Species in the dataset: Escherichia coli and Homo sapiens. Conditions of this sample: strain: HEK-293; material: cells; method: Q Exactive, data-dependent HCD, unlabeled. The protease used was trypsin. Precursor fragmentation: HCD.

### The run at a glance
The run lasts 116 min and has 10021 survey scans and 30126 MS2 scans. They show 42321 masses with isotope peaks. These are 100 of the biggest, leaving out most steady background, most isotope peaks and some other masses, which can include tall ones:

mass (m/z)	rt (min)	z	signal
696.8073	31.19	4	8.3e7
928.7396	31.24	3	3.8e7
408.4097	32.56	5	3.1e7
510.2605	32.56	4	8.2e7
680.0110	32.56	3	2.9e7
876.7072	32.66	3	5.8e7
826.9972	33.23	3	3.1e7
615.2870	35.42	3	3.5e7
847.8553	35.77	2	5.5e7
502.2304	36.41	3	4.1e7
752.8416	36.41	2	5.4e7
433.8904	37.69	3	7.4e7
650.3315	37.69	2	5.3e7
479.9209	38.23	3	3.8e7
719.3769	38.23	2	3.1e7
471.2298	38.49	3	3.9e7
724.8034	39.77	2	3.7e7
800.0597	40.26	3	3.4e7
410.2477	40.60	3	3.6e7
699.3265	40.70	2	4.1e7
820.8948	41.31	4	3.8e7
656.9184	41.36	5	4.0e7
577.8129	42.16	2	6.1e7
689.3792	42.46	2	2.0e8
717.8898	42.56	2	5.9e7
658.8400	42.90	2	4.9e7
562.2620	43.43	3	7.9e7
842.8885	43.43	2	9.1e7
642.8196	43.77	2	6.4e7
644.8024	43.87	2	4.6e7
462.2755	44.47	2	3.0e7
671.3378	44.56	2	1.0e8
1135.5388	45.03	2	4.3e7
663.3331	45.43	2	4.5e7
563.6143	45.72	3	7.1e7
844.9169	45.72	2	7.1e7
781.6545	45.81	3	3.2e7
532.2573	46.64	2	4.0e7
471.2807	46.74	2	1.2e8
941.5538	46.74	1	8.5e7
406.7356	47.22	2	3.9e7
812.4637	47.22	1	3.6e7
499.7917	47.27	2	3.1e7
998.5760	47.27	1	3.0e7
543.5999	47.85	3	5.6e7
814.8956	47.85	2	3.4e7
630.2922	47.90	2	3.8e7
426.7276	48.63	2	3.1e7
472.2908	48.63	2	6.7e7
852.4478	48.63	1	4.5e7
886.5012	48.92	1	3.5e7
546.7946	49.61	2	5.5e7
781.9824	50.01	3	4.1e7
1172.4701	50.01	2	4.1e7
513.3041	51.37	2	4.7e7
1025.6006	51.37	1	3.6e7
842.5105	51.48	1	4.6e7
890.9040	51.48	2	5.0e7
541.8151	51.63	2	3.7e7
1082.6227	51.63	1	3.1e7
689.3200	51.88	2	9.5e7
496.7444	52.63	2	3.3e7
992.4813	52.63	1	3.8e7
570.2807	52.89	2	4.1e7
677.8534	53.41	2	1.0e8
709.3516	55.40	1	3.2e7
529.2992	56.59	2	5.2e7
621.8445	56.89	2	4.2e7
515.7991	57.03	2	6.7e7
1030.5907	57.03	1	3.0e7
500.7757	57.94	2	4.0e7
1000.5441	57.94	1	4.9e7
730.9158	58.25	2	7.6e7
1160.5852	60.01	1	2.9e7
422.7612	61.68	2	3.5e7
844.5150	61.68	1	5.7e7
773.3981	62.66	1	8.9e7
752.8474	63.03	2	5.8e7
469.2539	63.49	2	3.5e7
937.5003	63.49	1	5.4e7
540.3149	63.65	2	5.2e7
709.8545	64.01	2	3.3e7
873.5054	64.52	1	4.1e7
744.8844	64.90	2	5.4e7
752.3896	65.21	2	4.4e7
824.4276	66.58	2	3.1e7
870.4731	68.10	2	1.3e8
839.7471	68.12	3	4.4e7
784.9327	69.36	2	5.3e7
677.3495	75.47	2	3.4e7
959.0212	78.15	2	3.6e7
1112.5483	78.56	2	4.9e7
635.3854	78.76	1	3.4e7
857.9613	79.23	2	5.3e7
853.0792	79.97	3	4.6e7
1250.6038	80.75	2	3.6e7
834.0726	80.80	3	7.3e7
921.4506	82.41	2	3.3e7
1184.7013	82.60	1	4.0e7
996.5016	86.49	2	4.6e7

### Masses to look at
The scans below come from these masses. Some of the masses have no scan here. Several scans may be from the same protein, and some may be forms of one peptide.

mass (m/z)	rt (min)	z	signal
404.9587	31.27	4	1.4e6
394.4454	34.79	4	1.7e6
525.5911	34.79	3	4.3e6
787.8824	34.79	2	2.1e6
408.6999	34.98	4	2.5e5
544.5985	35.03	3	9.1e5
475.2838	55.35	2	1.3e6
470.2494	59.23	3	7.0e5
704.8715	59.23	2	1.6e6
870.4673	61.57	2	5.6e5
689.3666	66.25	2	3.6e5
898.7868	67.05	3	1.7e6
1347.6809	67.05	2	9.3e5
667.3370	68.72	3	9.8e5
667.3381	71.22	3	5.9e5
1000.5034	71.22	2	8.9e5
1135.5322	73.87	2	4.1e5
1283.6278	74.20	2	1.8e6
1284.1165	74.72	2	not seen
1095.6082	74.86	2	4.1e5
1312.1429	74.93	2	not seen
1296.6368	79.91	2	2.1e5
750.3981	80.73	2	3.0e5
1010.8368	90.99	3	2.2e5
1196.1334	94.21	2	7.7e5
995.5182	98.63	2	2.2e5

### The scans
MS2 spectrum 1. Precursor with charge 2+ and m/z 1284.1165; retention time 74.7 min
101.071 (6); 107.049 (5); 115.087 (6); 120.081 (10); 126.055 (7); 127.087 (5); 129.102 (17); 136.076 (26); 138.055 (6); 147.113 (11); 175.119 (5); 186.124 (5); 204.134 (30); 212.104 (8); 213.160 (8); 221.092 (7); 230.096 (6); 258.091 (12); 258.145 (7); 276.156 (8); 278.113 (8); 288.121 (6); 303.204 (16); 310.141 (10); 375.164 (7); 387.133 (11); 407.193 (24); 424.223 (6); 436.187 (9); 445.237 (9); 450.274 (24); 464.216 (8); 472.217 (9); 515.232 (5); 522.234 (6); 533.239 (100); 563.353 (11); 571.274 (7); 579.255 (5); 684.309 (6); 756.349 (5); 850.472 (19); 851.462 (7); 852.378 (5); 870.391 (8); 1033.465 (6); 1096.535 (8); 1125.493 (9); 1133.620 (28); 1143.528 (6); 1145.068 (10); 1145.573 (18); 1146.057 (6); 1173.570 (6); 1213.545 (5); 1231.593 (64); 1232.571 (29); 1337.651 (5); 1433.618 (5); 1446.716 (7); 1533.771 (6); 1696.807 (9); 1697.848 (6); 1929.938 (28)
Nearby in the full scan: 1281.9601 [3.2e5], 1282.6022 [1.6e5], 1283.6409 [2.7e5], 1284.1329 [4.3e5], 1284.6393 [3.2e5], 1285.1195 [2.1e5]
Sequences that fit:
1. YGGPPPDSVYSGQQPSVGTEIFVGK as its M+1 isotope (confidence 50%)
2. YGGPPPDSVYSGQQ[Deamidated]PSVGTEIFVGK (confidence 20%)
3. YGGPPPDSVYSGQ[Deamidated]QPSVGTEIFVGK (confidence 20%)
Peak labels (top candidate): 204.134 = y2, 1133.620 = y11, 136.076 = immonium Y, 450.274 = y4, 407.193 = internal PPPD, 850.472 = y8, 1145.573 = y22 2+ isotope, 129.102 = y1-H2O, 303.204 = y3, 147.113 = y1, 563.353 = y5, 310.141 = internal PPD, 1145.068 = y22 2+, 120.081 = immonium F, 472.217 = b5, 278.113 = b3, 1096.535 = y21 2+, 212.104 = internal GGP, 870.391 = b9, 258.145 = internal VGT, 221.092 = b2, 375.164 = b4, 571.274 = internal PSVGTE, 1033.465 = b10, 1173.570 = y23 2+, 1533.771 = y15, 684.309 = b7, 288.121 = internal GTE, 101.071 = immonium Q, 852.378 = b9-H2O, 186.124 = y2-H2O, 1433.618 = b14

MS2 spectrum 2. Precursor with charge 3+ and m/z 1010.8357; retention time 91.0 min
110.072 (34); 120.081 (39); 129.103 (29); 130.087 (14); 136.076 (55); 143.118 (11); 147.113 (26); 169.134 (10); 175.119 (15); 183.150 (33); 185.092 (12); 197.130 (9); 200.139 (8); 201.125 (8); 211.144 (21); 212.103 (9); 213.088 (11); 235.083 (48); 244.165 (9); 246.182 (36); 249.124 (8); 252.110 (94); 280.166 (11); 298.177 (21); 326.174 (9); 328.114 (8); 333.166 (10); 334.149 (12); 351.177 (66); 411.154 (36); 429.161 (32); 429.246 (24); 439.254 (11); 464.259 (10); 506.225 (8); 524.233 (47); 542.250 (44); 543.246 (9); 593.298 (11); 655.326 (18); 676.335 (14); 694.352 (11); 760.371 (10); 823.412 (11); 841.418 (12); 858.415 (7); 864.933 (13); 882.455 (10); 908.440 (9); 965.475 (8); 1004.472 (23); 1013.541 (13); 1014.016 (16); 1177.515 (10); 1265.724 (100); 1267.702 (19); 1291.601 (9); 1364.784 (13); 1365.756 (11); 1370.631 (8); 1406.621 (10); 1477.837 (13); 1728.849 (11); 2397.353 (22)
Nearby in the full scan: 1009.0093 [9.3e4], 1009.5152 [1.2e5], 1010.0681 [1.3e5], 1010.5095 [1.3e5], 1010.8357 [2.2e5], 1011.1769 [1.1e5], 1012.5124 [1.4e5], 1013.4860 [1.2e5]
Sequences that fit:
1. NHVLETFYPISPIIDLHEC[Carbamidomethyl]N[Deamidated]IYDVK (confidence 55%)
Peak labels: 252.110 = b2, 351.177 = b3, 136.076 = immonium Y, 235.083 = b2-NH3, 120.081 = immonium F, 246.182 = y2, 110.072 = immonium H, 183.150 = internal PI-CO, 129.103 = y1-H2O, 147.113 = y1, 1004.472 = b8, 211.144 = internal PI, 298.177 = internal PIS, 1014.016 = y17 2+, 676.335 = b6-H2O, 130.087 = y1-NH3, 334.149 = b3-NH3, 185.092 = internal SP, 841.418 = b7, 593.298 = b5, 694.352 = b6, 823.412 = b7-H2O, 439.254 = internal PIID, 280.166 = internal PIS-H2O, 333.166 = b3-H2O, 464.259 = b4, 760.371 = y12 2+, 1406.621 = y11, 1291.601 = y10, 965.475 = y16 2+, 201.125 = internal IS, 249.124 = internal TF

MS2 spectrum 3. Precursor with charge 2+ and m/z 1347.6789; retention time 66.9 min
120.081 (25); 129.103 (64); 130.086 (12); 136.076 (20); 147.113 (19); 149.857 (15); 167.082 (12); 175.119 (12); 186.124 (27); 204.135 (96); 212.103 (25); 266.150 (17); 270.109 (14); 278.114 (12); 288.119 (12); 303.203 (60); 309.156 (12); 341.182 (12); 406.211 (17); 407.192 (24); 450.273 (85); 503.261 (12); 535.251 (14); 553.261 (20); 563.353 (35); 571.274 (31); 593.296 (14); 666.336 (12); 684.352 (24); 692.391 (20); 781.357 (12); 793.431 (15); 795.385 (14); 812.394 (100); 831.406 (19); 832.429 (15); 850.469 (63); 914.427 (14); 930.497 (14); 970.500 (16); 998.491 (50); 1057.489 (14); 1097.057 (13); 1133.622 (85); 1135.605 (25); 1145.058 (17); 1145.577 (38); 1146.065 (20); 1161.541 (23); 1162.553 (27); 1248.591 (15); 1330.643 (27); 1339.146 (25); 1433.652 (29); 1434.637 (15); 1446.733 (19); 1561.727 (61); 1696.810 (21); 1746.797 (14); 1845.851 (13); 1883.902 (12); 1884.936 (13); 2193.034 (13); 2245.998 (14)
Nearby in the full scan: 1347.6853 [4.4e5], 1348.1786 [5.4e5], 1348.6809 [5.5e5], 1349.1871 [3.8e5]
Sequences that fit:
1. KYGGPPPDSVYSGQQPSVGTEIFVGK (confidence 99%)
Peak labels: 812.394 = b8, 204.135 = y2, 450.273 = y4, 1133.622 = y11, 129.103 = y1-H2O, 850.469 = y8, 1561.727 = b15, 303.203 = y3, 998.491 = b10, 563.353 = y5, 571.274 = internal PSVGTE, 1433.652 = b14, 186.124 = y2-H2O, 1162.553 = b11 isotope, 1339.146 = prec-NH3 2+, 120.081 = immonium F, 212.103 = internal GGP, 407.192 = internal PPPD, 1161.541 = b11, 136.076 = immonium Y, 692.391 = y6, 147.113 = y1, 1446.733 = y14, 1145.058 = y22 2+, 406.211 = b4, 970.500 = a10, 1248.591 = b12, 793.431 = y7, 593.296 = internal PPPDSV, 914.427 = b18-NH3 2+, 270.109 = internal GTE-H2O, 1057.489 = b21-H2O 2+, 1883.902 = b19-H2O, 781.357 = b15 2+, 278.114 = internal YGG, 341.182 = internal PSVG, 288.119 = internal GTE, 130.086 = y1-NH3, 309.156 = internal GGPP, 503.261 = b5

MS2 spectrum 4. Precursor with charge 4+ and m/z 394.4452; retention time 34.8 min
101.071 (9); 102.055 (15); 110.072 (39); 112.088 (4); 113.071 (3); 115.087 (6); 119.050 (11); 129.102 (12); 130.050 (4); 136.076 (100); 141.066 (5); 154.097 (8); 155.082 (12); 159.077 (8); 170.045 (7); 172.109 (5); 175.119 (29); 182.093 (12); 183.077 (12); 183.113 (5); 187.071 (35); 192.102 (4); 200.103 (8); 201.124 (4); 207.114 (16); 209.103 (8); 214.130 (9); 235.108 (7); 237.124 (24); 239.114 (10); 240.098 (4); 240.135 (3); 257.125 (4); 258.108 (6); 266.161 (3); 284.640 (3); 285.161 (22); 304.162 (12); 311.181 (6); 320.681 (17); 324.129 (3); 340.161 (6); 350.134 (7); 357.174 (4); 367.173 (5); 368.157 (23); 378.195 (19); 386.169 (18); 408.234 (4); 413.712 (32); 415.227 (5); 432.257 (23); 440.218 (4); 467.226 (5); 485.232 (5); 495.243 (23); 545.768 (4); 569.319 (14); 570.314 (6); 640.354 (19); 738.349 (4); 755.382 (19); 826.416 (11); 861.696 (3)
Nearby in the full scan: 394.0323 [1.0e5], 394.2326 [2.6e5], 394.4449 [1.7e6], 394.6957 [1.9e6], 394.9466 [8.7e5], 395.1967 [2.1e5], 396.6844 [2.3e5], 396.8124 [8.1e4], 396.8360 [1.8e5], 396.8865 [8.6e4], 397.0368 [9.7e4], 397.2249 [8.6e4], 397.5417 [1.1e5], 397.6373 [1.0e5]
Sequences that fit:
1. QAGEVTYADAHKER (confidence 99%)
Peak labels: 136.076 = immonium Y, 110.072 = immonium H, 187.071 = internal GE, 413.712 = y7 2+, 175.119 = y1, 495.243 = y8 2+, 368.157 = b4-H2O, 432.257 = y3, 285.161 = y4 2+, 755.382 = y6, 378.195 = y6 2+, 640.354 = y5, 386.169 = b4, 320.681 = y5 2+, 207.114 = internal YA-CO, 102.055 = immonium E, 569.319 = y4, 182.093 = b2-H2O, 183.077 = b2-NH3, 304.162 = y2, 826.416 = y7, 239.114 = b3-H2O, 101.071 = a1, 200.103 = b2, 209.103 = internal AH, 159.077 = internal GE-CO, 235.108 = internal YA, 350.134 = internal YAD, 258.108 = internal AGE, 485.232 = b5, 467.226 = b5-H2O, 183.113 = internal VT-H2O, 172.109 = a2, 415.227 = y3-NH3, 257.125 = b3, 545.768 = y9 2+, 112.088 = immonium R-NH3, 738.349 = y6-NH3, 440.218 = y11 3+, 201.124 = internal VT, 240.098 = b3-NH3, 324.129 = internal DAH, 266.161 = internal HK

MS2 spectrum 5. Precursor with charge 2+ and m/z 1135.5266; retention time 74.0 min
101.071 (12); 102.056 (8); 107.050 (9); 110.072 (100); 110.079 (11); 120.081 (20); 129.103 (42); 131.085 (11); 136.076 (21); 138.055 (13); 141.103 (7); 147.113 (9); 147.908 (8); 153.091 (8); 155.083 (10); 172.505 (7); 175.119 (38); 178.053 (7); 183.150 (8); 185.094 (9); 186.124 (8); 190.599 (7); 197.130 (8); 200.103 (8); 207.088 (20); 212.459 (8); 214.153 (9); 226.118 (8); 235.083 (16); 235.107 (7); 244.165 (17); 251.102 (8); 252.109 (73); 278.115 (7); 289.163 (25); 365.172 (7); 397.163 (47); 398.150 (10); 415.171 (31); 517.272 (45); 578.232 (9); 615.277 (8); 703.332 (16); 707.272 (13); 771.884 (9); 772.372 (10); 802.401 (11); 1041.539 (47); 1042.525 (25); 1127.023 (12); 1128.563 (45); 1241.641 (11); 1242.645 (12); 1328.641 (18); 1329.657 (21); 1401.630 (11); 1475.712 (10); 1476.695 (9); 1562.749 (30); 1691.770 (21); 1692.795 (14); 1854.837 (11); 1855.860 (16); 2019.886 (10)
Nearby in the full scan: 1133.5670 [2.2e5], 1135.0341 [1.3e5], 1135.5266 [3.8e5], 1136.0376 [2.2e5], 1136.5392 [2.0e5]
Sequences that fit: no peptide assigned

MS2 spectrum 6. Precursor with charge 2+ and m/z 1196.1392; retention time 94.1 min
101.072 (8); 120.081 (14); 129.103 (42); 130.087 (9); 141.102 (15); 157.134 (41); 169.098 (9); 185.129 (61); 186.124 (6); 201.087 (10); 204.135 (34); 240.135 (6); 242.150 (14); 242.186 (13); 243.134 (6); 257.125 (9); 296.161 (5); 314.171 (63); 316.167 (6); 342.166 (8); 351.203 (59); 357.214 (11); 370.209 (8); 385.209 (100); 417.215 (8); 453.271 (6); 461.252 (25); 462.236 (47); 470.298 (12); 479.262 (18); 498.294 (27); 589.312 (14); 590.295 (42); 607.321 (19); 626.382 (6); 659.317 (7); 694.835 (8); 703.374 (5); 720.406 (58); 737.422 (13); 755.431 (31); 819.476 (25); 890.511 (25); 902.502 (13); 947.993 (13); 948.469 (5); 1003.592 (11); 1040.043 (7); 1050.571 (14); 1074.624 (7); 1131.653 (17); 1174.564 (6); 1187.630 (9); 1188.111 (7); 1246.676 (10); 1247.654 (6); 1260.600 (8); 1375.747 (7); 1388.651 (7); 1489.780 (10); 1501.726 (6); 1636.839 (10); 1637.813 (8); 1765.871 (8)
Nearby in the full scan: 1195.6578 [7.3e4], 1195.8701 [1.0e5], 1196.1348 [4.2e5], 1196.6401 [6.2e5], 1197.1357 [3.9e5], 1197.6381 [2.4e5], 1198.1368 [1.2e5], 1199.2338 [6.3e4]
Sequences that fit: unassigned

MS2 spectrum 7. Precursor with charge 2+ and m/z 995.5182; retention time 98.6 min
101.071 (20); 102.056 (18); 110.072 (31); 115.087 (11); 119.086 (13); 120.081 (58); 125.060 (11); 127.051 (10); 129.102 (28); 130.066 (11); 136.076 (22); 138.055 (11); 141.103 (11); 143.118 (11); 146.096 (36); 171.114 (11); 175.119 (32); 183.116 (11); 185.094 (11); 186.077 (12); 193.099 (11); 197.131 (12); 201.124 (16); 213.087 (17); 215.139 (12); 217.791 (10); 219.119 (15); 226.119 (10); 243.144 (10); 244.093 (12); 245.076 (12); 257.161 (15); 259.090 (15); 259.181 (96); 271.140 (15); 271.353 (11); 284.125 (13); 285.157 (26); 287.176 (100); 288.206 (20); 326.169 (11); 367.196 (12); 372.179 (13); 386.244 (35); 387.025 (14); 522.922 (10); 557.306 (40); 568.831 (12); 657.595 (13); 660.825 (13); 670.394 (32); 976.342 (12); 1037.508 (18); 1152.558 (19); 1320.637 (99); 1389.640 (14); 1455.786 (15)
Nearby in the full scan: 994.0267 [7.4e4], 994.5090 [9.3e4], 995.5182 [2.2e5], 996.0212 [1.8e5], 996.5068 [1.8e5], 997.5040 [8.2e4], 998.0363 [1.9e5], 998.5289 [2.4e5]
Sequences that fit:
1. [Delta:H(2)C(2)]-LFVGNLPADITEDEFKR (confidence 40%)
Peak labels: 287.176 = b2, 1320.637 = y11, 259.181 = a2, 120.081 = immonium F, 557.306 = b5, 386.244 = b3, 670.394 = b6, 175.119 = y1, 285.157 = internal GNL, 1152.558 = y9, 102.056 = immonium E, 271.140 = internal VGN, 660.825 = y11 2+, 284.125 = internal PAD, 245.076 = internal ED, 215.139 = internal IT

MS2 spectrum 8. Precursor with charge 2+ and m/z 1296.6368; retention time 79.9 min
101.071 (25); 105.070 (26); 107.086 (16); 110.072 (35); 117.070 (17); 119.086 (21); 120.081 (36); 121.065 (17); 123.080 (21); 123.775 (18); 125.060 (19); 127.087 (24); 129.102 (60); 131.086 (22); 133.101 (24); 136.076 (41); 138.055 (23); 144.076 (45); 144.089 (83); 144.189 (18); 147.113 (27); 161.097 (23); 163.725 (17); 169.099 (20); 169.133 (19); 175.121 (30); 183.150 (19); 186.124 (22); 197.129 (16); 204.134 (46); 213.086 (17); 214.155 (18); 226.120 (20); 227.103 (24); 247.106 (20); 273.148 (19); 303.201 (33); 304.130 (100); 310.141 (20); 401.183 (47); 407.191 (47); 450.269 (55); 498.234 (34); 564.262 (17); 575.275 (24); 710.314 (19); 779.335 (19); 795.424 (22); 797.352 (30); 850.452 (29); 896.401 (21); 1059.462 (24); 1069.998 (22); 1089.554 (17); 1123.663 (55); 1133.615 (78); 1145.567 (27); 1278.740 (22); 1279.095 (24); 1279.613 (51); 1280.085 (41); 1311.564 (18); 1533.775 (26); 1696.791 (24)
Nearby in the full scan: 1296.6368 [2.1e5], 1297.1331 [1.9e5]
Compared with scan 3, the neutral mass is about 102.08 Da lighter. The peaks in common include scan 3's y1, y2, y3, y4, y8 and y11. Shifted by that mass: scan 3's b4 to 304.130 (b3 here), b5 to 401.183 (b4 here), b8 to 710.314 (b7 here), b10 to 896.401 (b9 here), b11 to 1059.462 (b10 here).
Sequences that fit:
1. [Delta:H(2)C(2)]-YGGPPPDSVYSGQQPSVGTEIFVGK (confidence 90%)
Peak labels: 304.130 = b3, 1133.615 = y11, 129.102 = y1-H2O, 450.269 = y4, 401.183 = b4, 407.191 = internal PPPD, 204.134 = y2, 136.076 = immonium Y, 120.081 = immonium F, 498.234 = b5, 303.201 = y3, 797.352 = b8, 850.452 = y8, 147.113 = y1, 1533.775 = y15, 101.071 = immonium Q, 1059.462 = b10, 186.124 = y2-H2O, 896.401 = b9, 247.106 = b2, 310.141 = internal PPD, 710.314 = b7, 779.335 = b8-H2O

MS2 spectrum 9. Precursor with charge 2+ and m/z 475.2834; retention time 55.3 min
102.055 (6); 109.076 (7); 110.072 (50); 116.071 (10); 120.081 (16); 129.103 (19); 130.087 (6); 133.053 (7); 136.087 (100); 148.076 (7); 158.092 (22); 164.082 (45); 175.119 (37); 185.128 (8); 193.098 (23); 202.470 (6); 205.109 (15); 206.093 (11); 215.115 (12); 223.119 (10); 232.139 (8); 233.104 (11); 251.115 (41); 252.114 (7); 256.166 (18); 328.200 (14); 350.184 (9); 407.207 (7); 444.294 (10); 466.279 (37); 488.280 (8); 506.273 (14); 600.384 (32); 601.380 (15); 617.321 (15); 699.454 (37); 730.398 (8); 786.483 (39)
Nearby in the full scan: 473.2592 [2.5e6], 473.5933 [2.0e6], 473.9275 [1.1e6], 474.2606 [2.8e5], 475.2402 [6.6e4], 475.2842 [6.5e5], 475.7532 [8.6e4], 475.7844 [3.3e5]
Sequences that fit:
1. YSRVAVVR (confidence 98%)
Peak labels: 786.483 = y7, 466.279 = prec-H2O 2+, 699.454 = y6, 175.119 = y1, 158.092 = y1-NH3, 506.273 = b4, 444.294 = y4, 407.207 = b3

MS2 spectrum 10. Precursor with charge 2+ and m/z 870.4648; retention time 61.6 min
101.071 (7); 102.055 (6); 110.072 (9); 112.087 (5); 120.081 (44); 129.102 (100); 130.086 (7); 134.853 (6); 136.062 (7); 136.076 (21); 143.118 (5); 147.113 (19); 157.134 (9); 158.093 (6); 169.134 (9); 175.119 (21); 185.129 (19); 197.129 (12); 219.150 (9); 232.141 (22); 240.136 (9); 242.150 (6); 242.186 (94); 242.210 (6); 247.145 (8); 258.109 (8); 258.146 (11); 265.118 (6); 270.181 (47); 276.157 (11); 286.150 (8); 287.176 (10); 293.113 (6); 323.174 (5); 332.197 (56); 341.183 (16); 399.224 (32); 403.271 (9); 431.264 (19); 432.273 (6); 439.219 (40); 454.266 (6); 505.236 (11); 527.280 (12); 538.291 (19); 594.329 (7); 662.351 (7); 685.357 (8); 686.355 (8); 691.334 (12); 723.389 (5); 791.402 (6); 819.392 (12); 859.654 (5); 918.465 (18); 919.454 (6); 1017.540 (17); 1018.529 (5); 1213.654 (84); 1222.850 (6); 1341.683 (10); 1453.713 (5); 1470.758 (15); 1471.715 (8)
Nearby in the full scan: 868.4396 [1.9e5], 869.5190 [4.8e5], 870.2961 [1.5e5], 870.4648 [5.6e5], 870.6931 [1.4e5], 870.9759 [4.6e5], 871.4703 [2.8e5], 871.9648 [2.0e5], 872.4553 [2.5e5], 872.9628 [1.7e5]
Sequences that fit:
1. [Carbamidomethyl]-VLEQPVVVQSVGTDGR (confidence 70%)
Peak labels: 129.102 = a1, 242.186 = a2, 1213.654 = y12, 270.181 = b2, 399.224 = b3, 232.141 = y2, 175.119 = y1, 918.465 = y9, 1017.540 = y10, 1470.758 = y14, 197.129 = internal PV, 527.280 = b4, 819.392 = y8, 691.334 = y7, 505.236 = y5, 258.146 = internal VGT, 240.136 = internal VGT-H2O, 169.134 = internal PV-CO, 258.109 = internal EQ, 662.351 = y13-H2O 2+, 101.071 = immonium Q, 158.093 = y1-NH3, 102.055 = immonium E, 112.087 = immonium R-NH3

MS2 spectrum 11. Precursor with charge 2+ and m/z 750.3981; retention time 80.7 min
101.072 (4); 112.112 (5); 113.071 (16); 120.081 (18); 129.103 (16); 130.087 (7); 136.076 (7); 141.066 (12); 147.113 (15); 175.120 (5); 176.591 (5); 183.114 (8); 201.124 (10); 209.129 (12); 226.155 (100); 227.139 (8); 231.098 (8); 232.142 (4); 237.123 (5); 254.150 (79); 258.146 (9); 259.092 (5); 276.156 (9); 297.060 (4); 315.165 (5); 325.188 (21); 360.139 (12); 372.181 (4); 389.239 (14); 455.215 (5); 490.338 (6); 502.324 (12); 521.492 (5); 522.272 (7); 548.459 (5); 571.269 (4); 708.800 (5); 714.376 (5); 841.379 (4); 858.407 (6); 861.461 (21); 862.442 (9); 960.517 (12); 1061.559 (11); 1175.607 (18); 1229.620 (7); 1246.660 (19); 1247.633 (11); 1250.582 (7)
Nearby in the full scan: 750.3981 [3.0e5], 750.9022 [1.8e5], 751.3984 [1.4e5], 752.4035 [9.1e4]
Sequences that fit:
1. [Delta:H(2)C(2)]-NLANTVTEEILEK (confidence 80%)
Peak labels: 226.155 = a2, 254.150 = b2, 325.188 = b3, 861.461 = y7, 1246.660 = y11, 1175.607 = y10, 113.071 = a1, 129.103 = y1-H2O, 147.113 = y1, 389.239 = y3, 960.517 = y8, 141.066 = b1, 360.139 = internal TEE, 502.324 = y4, 1061.559 = y9, 201.124 = internal TV, 258.146 = y2-H2O, 276.156 = y2, 231.098 = internal TE, 183.114 = internal TV-H2O, 130.087 = y1-NH3, 1229.620 = y11-NH3, 522.272 = b5-H2O, 315.165 = internal NTV, 237.123 = b2-NH3, 259.092 = internal EE

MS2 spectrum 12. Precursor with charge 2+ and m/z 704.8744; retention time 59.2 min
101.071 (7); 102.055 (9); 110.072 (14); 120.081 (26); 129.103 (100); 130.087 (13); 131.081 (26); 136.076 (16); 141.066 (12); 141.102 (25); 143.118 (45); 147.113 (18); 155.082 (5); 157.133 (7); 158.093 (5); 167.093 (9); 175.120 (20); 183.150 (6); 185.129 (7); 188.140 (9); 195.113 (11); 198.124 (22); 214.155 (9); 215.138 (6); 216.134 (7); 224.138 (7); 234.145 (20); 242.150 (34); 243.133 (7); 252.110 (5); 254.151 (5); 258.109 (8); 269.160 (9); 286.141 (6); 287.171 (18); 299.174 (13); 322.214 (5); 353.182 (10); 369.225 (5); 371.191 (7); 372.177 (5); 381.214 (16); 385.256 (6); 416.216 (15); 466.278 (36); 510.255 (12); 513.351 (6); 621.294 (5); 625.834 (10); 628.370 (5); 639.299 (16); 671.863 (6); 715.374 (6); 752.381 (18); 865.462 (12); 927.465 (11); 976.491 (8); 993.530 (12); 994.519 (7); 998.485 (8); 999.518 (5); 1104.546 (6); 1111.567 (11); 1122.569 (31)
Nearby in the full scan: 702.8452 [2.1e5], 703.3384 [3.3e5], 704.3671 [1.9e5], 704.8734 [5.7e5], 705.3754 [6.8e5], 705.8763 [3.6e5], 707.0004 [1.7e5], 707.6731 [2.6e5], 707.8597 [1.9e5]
Sequences that fit:
1. [Carbamidomethyl]-TKEQILEEFSK (confidence 90%)
Peak labels: 129.103 = y1-H2O, 1122.569 = y9, 131.081 = a1, 120.081 = immonium F, 234.145 = y2, 287.171 = b2, 147.113 = y1, 752.381 = y6, 381.214 = y3, 639.299 = y5, 416.216 = b3, 130.087 = y1-NH3, 993.530 = y8, 510.255 = y4, 865.462 = y7, 353.182 = internal EQI-H2O, 625.834 = y10 2+, 269.160 = b2-H2O, 102.055 = immonium E, 976.491 = y8-NH3, 216.134 = y2-H2O, 101.071 = immonium Q, 371.191 = internal EQI, 1104.546 = y9-H2O, 621.294 = y5-H2O, 372.177 = internal LEE

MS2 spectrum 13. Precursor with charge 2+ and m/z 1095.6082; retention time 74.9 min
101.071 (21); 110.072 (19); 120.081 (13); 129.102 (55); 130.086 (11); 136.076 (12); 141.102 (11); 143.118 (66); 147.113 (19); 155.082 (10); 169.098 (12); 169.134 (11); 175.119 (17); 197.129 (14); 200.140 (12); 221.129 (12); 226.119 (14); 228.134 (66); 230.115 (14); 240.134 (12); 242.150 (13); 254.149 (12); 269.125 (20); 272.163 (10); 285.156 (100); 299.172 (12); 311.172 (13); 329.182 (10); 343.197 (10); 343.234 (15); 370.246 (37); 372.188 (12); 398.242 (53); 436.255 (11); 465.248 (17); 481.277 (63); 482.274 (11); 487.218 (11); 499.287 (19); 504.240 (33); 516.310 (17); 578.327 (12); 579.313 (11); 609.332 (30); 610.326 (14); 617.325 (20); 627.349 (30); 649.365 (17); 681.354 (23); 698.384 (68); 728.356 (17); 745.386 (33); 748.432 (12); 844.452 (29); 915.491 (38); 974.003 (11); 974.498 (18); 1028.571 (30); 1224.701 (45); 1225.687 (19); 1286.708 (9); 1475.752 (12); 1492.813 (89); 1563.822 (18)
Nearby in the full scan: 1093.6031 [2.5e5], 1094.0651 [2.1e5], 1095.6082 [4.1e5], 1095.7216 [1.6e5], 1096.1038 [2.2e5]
Sequences that fit:
1. [Carbamidomethyl]-LGGLTQAPGNPVLAVQINQDK (confidence 75%)
Peak labels: 285.156 = b3, 1492.813 = y14, 698.384 = b7, 228.134 = b2, 143.118 = a1, 481.277 = b5-H2O, 129.102 = y1-H2O, 398.242 = b4, 1224.701 = y11, 915.491 = y8, 370.246 = a4, 504.240 = y4, 745.386 = y6, 627.349 = b6, 1028.571 = y9, 609.332 = b6-H2O, 844.452 = y7, 681.354 = b7-NH3, 101.071 = immonium Q, 269.125 = internal PGN, 617.325 = y5, 499.287 = b5, 147.113 = y1, 465.248 = internal PGNPV, 728.356 = y6-NH3, 230.115 = internal TQ, 197.129 = internal PV, 610.326 = b6-NH3, 226.119 = internal APG, 242.150 = internal QI, 311.172 = internal NPV, 578.327 = internal PGNPVL, 169.098 = internal AP, 254.149 = internal GLT-H2O, 200.140 = a2, 372.188 = y3-H2O, 299.172 = internal AVQ, 169.134 = internal PV-CO, 487.218 = y4-NH3, 141.102 = internal AP-CO, 130.086 = y1-NH3, 343.197 = internal LTQ, 155.082 = internal PG, 329.182 = internal GGLT, 272.163 = internal GLT

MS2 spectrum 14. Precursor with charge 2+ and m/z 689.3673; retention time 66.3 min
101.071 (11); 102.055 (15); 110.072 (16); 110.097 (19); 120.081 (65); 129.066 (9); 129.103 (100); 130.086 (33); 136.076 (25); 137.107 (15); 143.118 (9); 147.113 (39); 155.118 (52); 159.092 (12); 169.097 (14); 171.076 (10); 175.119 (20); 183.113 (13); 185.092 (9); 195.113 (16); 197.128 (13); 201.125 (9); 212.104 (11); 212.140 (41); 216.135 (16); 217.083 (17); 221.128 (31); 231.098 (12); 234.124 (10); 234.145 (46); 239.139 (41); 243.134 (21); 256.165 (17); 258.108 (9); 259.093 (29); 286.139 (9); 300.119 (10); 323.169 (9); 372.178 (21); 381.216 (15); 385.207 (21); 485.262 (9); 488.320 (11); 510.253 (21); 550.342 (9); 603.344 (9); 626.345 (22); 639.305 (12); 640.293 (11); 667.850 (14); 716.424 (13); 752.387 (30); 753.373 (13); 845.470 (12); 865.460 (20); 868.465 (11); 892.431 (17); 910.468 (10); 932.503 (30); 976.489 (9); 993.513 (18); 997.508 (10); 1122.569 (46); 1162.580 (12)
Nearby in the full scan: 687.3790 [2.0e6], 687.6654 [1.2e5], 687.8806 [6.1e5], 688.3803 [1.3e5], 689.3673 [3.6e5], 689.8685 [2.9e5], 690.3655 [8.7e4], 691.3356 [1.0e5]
Compared with scan 12, the neutral mass is about 31.01 Da lighter. Shared peaks include scan 12's y2, y3, y4, y5, y6, y7, y8 and y9. Shifted by that mass: scan 12's b3 to 385.207.
Sequences that fit:
1. [Delta:H(2)C(2)]-TKEQILEEFSK (confidence 85%)
Peak labels: 129.103 = y1-H2O, 120.081 = immonium F, 234.145 = y2, 1122.569 = y9, 239.139 = b2-NH3, 147.113 = y1, 130.086 = y1-NH3, 752.387 = y6, 626.345 = b5, 385.207 = b3, 510.253 = y4, 372.178 = internal LEE, 865.460 = y7, 993.513 = y8, 256.165 = b2, 216.135 = y2-H2O, 102.055 = immonium E, 381.216 = y3, 639.305 = y5, 101.071 = immonium Q, 868.465 = b7, 997.508 = b8, 976.489 = y8-NH3, 485.262 = internal ILEE

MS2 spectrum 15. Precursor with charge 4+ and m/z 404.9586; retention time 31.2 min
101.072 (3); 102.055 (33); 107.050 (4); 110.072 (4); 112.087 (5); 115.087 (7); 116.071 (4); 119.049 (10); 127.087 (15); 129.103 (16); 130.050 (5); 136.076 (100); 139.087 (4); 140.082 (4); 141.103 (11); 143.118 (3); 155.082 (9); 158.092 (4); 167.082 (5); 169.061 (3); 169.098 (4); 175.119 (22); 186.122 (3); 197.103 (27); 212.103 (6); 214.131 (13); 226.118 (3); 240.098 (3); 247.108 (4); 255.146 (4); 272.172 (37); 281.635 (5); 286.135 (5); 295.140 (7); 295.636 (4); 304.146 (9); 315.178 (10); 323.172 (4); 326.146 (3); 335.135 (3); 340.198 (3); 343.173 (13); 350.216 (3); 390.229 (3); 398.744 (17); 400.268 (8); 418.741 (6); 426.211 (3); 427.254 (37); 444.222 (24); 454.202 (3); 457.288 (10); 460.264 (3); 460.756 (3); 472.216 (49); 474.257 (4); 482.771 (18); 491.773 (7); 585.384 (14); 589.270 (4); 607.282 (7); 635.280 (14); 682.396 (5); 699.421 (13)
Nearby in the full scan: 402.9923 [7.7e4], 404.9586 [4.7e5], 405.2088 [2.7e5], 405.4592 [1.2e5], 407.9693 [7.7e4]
Sequences that fit:
1. GREEYEGPNKK[Carbamidomethyl]PR (confidence 40%)
2. GREEYEGPNK[Carbamidomethyl]KPR (confidence 35%)
These differ only in where the modification sits.
Peak labels (top candidate): 136.076 = immonium Y, 472.216 = b4, 427.254 = y7 2+, 272.172 = y2, 102.055 = immonium E, 197.103 = b2-NH3, 444.222 = a4, 175.119 = y1, 482.771 = y8-H2O 2+, 398.744 = y6 2+, 127.087 = internal GP-CO, 635.280 = b5, 585.384 = y4, 343.173 = b3, 699.421 = y5, 214.131 = b2, 457.288 = y3, 315.178 = a3, 155.082 = internal GP, 607.282 = a5, 491.773 = y8 2+, 212.103 = internal PN, 418.741 = y7-NH3 2+, 112.087 = immonium R-NH3, 682.396 = y5-NH3, 255.146 = y2-NH3, 158.092 = y1-NH3, 350.216 = y5 2+, 326.146 = b3-NH3, 454.202 = b4-H2O, 340.198 = internal PNK, 390.229 = y6-NH3 2+

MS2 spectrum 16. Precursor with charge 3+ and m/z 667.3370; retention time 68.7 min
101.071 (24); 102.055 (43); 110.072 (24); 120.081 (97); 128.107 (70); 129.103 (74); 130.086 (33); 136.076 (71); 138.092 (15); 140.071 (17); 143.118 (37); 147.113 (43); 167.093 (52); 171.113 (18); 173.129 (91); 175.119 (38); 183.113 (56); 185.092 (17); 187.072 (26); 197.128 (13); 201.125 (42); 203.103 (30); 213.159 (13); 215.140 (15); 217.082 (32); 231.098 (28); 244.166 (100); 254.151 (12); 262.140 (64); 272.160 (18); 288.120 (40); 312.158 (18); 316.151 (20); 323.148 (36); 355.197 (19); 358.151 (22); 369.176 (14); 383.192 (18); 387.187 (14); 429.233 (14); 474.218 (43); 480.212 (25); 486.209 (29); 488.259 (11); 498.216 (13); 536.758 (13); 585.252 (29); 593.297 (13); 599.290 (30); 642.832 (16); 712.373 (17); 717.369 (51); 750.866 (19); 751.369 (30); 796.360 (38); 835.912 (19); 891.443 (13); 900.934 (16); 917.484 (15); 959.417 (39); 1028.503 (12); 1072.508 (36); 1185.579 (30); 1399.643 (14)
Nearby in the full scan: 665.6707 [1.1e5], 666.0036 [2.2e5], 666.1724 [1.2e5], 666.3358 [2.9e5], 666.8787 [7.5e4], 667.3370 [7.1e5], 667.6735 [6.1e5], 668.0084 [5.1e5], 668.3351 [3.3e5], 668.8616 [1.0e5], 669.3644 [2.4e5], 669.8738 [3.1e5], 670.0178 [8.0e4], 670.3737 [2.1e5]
Sequences that fit:
1. VTEGLTDVILYH[Carbamidomethyl]QPDDK (confidence 75%)
Peak labels: 173.129 = a2, 129.103 = y1-H2O, 136.076 = immonium Y, 262.140 = y2, 183.113 = b2-H2O, 102.055 = immonium E, 147.113 = y1, 474.218 = y4, 201.125 = b2, 288.120 = internal TEG, 959.417 = y7, 796.360 = y6, 143.118 = internal GL-CO, 323.148 = internal H[Carbamidomethyl]Q, 1072.508 = y8, 130.086 = y1-NH3, 217.082 = internal TD, 1185.579 = y9, 203.103 = internal TE-CO, 599.290 = internal LYH[Carbamidomethyl]Q, 751.369 = y12 2+ isotope, 585.252 = y5-NH3, 486.209 = internal YH[Carbamidomethyl]Q, 231.098 = internal TE, 187.072 = internal EG, 480.212 = y7 2+, 110.072 = immonium H, 101.071 = immonium Q, 358.151 = internal YH[Carbamidomethyl], 316.151 = internal TDV, 835.912 = y14 2+, 750.866 = y12 2+, 312.158 = b3-H2O, 171.113 = internal GL, 272.160 = internal GLT, 642.832 = y10 2+, 215.140 = internal LT, 429.233 = internal LTDV, 369.176 = b4-H2O, 387.187 = b4, 213.159 = internal VI, 891.443 = y15-H2O 2+, 536.758 = y8 2+, 593.297 = y9 2+, 197.128 = internal LT-H2O, 254.151 = internal GLT-H2O

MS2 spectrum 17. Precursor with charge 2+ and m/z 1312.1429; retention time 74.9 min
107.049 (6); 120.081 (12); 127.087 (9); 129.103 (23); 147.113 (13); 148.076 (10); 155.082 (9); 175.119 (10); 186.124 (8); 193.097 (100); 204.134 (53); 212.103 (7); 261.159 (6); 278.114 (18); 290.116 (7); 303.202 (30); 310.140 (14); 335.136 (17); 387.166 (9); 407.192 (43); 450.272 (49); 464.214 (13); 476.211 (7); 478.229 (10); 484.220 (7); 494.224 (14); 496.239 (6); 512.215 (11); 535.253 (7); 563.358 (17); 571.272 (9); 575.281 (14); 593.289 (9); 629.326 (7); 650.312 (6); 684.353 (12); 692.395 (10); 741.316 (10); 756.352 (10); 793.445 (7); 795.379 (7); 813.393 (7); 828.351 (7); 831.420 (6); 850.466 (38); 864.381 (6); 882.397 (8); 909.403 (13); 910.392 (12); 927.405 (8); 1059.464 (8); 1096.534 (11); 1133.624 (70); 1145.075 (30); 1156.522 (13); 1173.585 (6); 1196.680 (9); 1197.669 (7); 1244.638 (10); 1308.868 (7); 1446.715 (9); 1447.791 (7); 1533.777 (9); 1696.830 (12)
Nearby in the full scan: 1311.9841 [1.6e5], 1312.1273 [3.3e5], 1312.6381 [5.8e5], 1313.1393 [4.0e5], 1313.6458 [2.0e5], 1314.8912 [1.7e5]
Sequences that fit:
1. [Carbamidomethyl]-YGGPPPDSVYSGQQPSVGTEIFVGK (confidence 50%)
Peak labels: 193.097 = a1, 1133.624 = y11, 204.134 = y2, 450.272 = y4, 407.192 = internal PPPD, 850.466 = y8, 1145.075 = y22 2+, 303.202 = y3, 129.103 = y1-H2O, 278.114 = b2, 563.358 = y5, 335.136 = b3, 310.140 = internal PPD, 494.224 = internal PPPDS, 147.113 = y1, 909.403 = b9-H2O, 1696.830 = y16, 120.081 = immonium F, 1096.534 = y21 2+, 692.395 = y6, 741.316 = b7, 1244.638 = y12-NH3, 571.272 = internal PSVGTE, 155.082 = internal GP, 1533.777 = y15, 127.087 = internal GP-CO, 593.289 = internal PPPDSV, 927.405 = b9, 186.124 = y2-H2O, 793.445 = y7, 828.351 = b8, 212.103 = internal GGP, 496.239 = internal PPDSV, 261.159 = internal IF, 1173.585 = y23 2+

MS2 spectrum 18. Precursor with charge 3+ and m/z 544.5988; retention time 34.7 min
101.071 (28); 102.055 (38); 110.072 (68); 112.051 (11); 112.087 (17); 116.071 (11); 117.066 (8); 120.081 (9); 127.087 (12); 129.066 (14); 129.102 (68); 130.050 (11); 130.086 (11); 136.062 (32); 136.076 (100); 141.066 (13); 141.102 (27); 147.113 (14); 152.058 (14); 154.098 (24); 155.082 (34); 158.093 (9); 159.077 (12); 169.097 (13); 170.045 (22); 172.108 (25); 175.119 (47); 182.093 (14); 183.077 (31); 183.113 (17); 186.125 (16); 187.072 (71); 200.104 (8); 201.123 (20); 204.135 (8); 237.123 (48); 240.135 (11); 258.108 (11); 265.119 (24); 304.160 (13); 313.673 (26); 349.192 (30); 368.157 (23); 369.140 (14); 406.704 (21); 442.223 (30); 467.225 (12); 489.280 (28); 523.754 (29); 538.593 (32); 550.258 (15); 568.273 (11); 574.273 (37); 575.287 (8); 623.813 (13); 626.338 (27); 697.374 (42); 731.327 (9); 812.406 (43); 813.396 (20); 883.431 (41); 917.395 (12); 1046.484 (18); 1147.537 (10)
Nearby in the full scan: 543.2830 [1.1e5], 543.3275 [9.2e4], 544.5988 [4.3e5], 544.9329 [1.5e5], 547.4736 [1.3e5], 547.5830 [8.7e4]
Against scan 4, this peptide measures about 57.02 Da heavier. Shared peaks include scan 4's b2, y1 and y2. Moved by the same mass, divided by the ion's charge: scan 4's y3 to 489.280, y4 to 626.338, y4 2+ to 313.673, y5 to 697.374, y5 2+ to 349.192.
Sequences that fit:
1. QAGEVTYADAHK[Carbamidomethyl]ER (confidence 85%)
Peak labels: 136.076 = immonium Y, 187.072 = internal GE, 110.072 = immonium H, 237.123 = internal TY-CO, 175.119 = y1, 812.406 = y6, 697.374 = y5, 883.431 = y7, 102.055 = immonium E, 574.273 = y9 2+, 538.593 = prec-H2O 3+, 183.077 = b2-NH3, 349.192 = y5 2+, 442.223 = y7 2+, 523.754 = y8 2+, 101.071 = a1, 489.280 = y3, 626.338 = y4, 313.673 = y4 2+, 172.108 = a2, 265.119 = internal TY, 368.157 = b4-H2O, 406.704 = y6 2+, 201.123 = internal VT, 1046.484 = y8, 183.113 = internal VT-H2O, 112.087 = immonium R-NH3, 182.093 = b2-H2O, 129.066 = internal AG, 369.140 = b4-NH3, 623.813 = y10 2+, 304.160 = y2, 467.225 = b5-H2O, 917.395 = b9-H2O, 159.077 = internal GE-CO, 568.273 = b6-H2O, 258.108 = internal AGE, 1147.537 = y9, 158.093 = y1-NH3, 731.327 = b7-H2O, 200.104 = b2

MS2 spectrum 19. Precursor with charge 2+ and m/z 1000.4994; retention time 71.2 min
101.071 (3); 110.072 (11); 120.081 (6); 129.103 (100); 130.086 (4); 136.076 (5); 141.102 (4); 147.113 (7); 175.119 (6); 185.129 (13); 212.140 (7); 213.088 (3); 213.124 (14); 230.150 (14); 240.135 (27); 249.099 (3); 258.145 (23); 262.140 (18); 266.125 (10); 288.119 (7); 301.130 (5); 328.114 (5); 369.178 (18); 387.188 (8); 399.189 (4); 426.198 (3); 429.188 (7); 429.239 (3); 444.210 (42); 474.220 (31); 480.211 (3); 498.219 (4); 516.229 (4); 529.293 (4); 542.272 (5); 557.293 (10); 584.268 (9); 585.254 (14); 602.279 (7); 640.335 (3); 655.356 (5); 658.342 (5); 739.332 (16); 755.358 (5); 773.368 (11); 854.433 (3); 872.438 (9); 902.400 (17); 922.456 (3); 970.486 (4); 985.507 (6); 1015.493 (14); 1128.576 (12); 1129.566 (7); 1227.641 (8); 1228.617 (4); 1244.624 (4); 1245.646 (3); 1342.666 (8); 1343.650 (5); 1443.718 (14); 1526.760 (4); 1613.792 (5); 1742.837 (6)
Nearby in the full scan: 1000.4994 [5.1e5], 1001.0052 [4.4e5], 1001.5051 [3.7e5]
Sequences that fit:
1. [Carbamidomethyl]-VTEGLTDVILYHQPDDK (confidence 85%)
Peak labels: 129.103 = a1, 444.210 = b4, 474.220 = y4, 240.135 = b2-H2O, 258.145 = b2, 369.178 = b3-H2O, 262.140 = y2, 902.400 = y7, 739.332 = y6, 1015.493 = y8, 585.254 = y5-NH3, 1443.718 = y12, 230.150 = a2, 1128.576 = y9, 110.072 = immonium H, 773.368 = b7, 266.125 = internal HQ, 557.293 = b5, 584.268 = y5-H2O, 872.438 = b8, 387.188 = b3, 1227.641 = y10, 1342.666 = y11, 429.188 = internal YHQ, 147.113 = y1, 288.119 = internal TEG, 602.279 = y5, 301.130 = internal YH, 542.272 = internal LYHQ, 755.358 = b7-H2O, 136.076 = immonium Y, 658.342 = b6, 328.114 = internal PDD, 130.086 = y1-NH3, 101.071 = immonium Q, 213.088 = internal PD, 426.198 = b4-H2O, 640.335 = b6-H2O, 854.433 = b8-H2O, 922.456 = y16 2+

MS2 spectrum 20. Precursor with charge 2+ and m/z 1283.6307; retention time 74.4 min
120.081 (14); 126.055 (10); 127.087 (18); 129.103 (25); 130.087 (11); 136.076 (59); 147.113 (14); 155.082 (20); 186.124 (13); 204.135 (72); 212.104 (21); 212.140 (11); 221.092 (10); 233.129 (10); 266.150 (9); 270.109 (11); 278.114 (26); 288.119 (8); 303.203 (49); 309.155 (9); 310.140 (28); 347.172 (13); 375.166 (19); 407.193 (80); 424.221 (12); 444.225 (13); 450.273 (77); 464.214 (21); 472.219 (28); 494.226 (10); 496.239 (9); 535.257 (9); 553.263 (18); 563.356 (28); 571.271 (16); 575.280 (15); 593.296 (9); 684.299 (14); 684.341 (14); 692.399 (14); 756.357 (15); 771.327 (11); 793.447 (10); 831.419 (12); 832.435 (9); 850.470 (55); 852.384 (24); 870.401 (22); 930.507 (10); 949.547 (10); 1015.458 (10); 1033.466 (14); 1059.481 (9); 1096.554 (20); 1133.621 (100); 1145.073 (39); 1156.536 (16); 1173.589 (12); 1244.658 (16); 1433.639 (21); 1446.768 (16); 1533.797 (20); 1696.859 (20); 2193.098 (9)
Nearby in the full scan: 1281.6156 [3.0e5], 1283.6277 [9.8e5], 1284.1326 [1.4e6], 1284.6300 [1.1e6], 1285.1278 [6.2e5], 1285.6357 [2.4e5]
Against scan 8, the neutral mass is about 26.01 Da lighter. Shared peaks include scan 8's y1, y2, y3, y4, y8, y11 and y15. Moved by the same mass: that scan's b2 to 221.092, b3 to 278.114, b4 to 375.166, b5 to 472.219, b7 to 684.299.
Sequences that fit:
1. YGGPPPDSVYSGQQPSVGTEIFVGK (confidence 99%)
Peak labels: 1133.621 = y11, 407.193 = internal PPPD, 450.273 = y4, 204.135 = y2, 136.076 = immonium Y, 850.470 = y8, 303.203 = y3, 1145.073 = y22 2+, 472.219 = b5, 310.140 = internal PPD, 563.356 = y5, 278.114 = b3, 129.103 = y1-H2O, 852.384 = b9-H2O, 870.401 = b9, 1433.639 = b14, 212.104 = internal GGP, 155.082 = internal GP, 1696.859 = y16, 1533.797 = y15, 1096.554 = y21 2+, 375.166 = b4, 127.087 = internal GP-CO, 1244.658 = y12-NH3, 571.271 = internal PSVGTE, 1446.768 = y14, 147.113 = y1, 1033.466 = b10, 684.299 = b7, 120.081 = immonium F, 692.399 = y6, 186.124 = y2-H2O, 347.172 = a4, 444.225 = a5, 1173.589 = y23 2+, 771.327 = b8, 270.109 = internal GTE-H2O, 130.087 = y1-NH3, 793.447 = y7, 494.226 = internal PPPDS, 221.092 = b2, 1015.458 = b10-H2O, 949.547 = y9, 593.296 = internal PPPDSV, 309.155 = internal GGPP, 496.239 = internal PPDSV, 288.119 = internal GTE

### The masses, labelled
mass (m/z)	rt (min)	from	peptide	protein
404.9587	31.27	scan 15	GREEYEGPNKK[Carbamidomethyl]PR (only a guess)	SFPQ, if the peptide is right
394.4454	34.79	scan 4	QAGEVTYADAHKER	SRSF6
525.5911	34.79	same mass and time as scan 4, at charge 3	QAGEVTYADAHKER	SRSF6
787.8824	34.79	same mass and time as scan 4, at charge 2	QAGEVTYADAHKER	SRSF6
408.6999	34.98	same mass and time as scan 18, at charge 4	QAGEVTYADAHK[Carbamidomethyl]ER	SRSF6
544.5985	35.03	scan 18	QAGEVTYADAHK[Carbamidomethyl]ER	SRSF6
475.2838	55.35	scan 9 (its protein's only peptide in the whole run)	YSRVAVVR	ybjJ (rests on one peptide)
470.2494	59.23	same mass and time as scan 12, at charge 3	[Carbamidomethyl]-TKEQILEEFSK	SYNCRIP
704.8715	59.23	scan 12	[Carbamidomethyl]-TKEQILEEFSK	SYNCRIP
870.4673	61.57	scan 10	[Carbamidomethyl]-VLEQPVVVQSVGTDGR (uncertain)	MRPL37, if the peptide is right
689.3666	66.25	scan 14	[Delta:H(2)C(2)]-TKEQILEEFSK	SYNCRIP
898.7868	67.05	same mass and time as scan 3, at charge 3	KYGGPPPDSVYSGQQPSVGTEIFVGK	SYNCRIP
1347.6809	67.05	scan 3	KYGGPPPDSVYSGQQPSVGTEIFVGK	SYNCRIP
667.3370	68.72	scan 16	VTEGLTDVILYH[Carbamidomethyl]QPDDK (uncertain)	SYNCRIP, if the peptide is right
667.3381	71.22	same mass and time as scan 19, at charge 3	[Carbamidomethyl]-VTEGLTDVILYHQPDDK	SYNCRIP
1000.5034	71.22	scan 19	[Carbamidomethyl]-VTEGLTDVILYHQPDDK	SYNCRIP
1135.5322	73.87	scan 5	no label	-
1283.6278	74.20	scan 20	YGGPPPDSVYSGQQPSVGTEIFVGK	SYNCRIP
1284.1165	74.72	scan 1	YGGPPPDSVYSGQQPSVGTEIFVGK as its M+1 isotope (modification uncertain)	SYNCRIP
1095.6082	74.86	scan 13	[Carbamidomethyl]-LGGLTQAPGNPVLAVQINQDK (uncertain)	U2AF2, if the peptide is right
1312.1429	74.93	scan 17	[Carbamidomethyl]-YGGPPPDSVYSGQQPSVGTEIFVGK (only a guess)	SYNCRIP, if the peptide is right
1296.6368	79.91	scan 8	[Delta:H(2)C(2)]-YGGPPPDSVYSGQQPSVGTEIFVGK	SYNCRIP
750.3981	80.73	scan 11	[Delta:H(2)C(2)]-NLANTVTEEILEK (uncertain)	SYNCRIP, if the peptide is right
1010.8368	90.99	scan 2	NHVLETFYPISPIIDLHEC[Carbamidomethyl]N[Deamidated]IYDVK (uncertain)	MRPL37, if the peptide is right
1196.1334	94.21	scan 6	no label	-
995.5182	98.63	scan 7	[Delta:H(2)C(2)]-LFVGNLPADITEDEFKR (only a guess)	SFPQ, if the peptide is right

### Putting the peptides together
- Scans 1, 3, 8, 12, 14, 19 and 20: 4 peptides of Heterogeneous nuclear ribonucleoprotein Q (SYNCRIP, O60506, Homo sapiens). These scans cover residues 143-168 and 255-282 of its 623 residues. Scans 11, 16 and 17 may belong here too.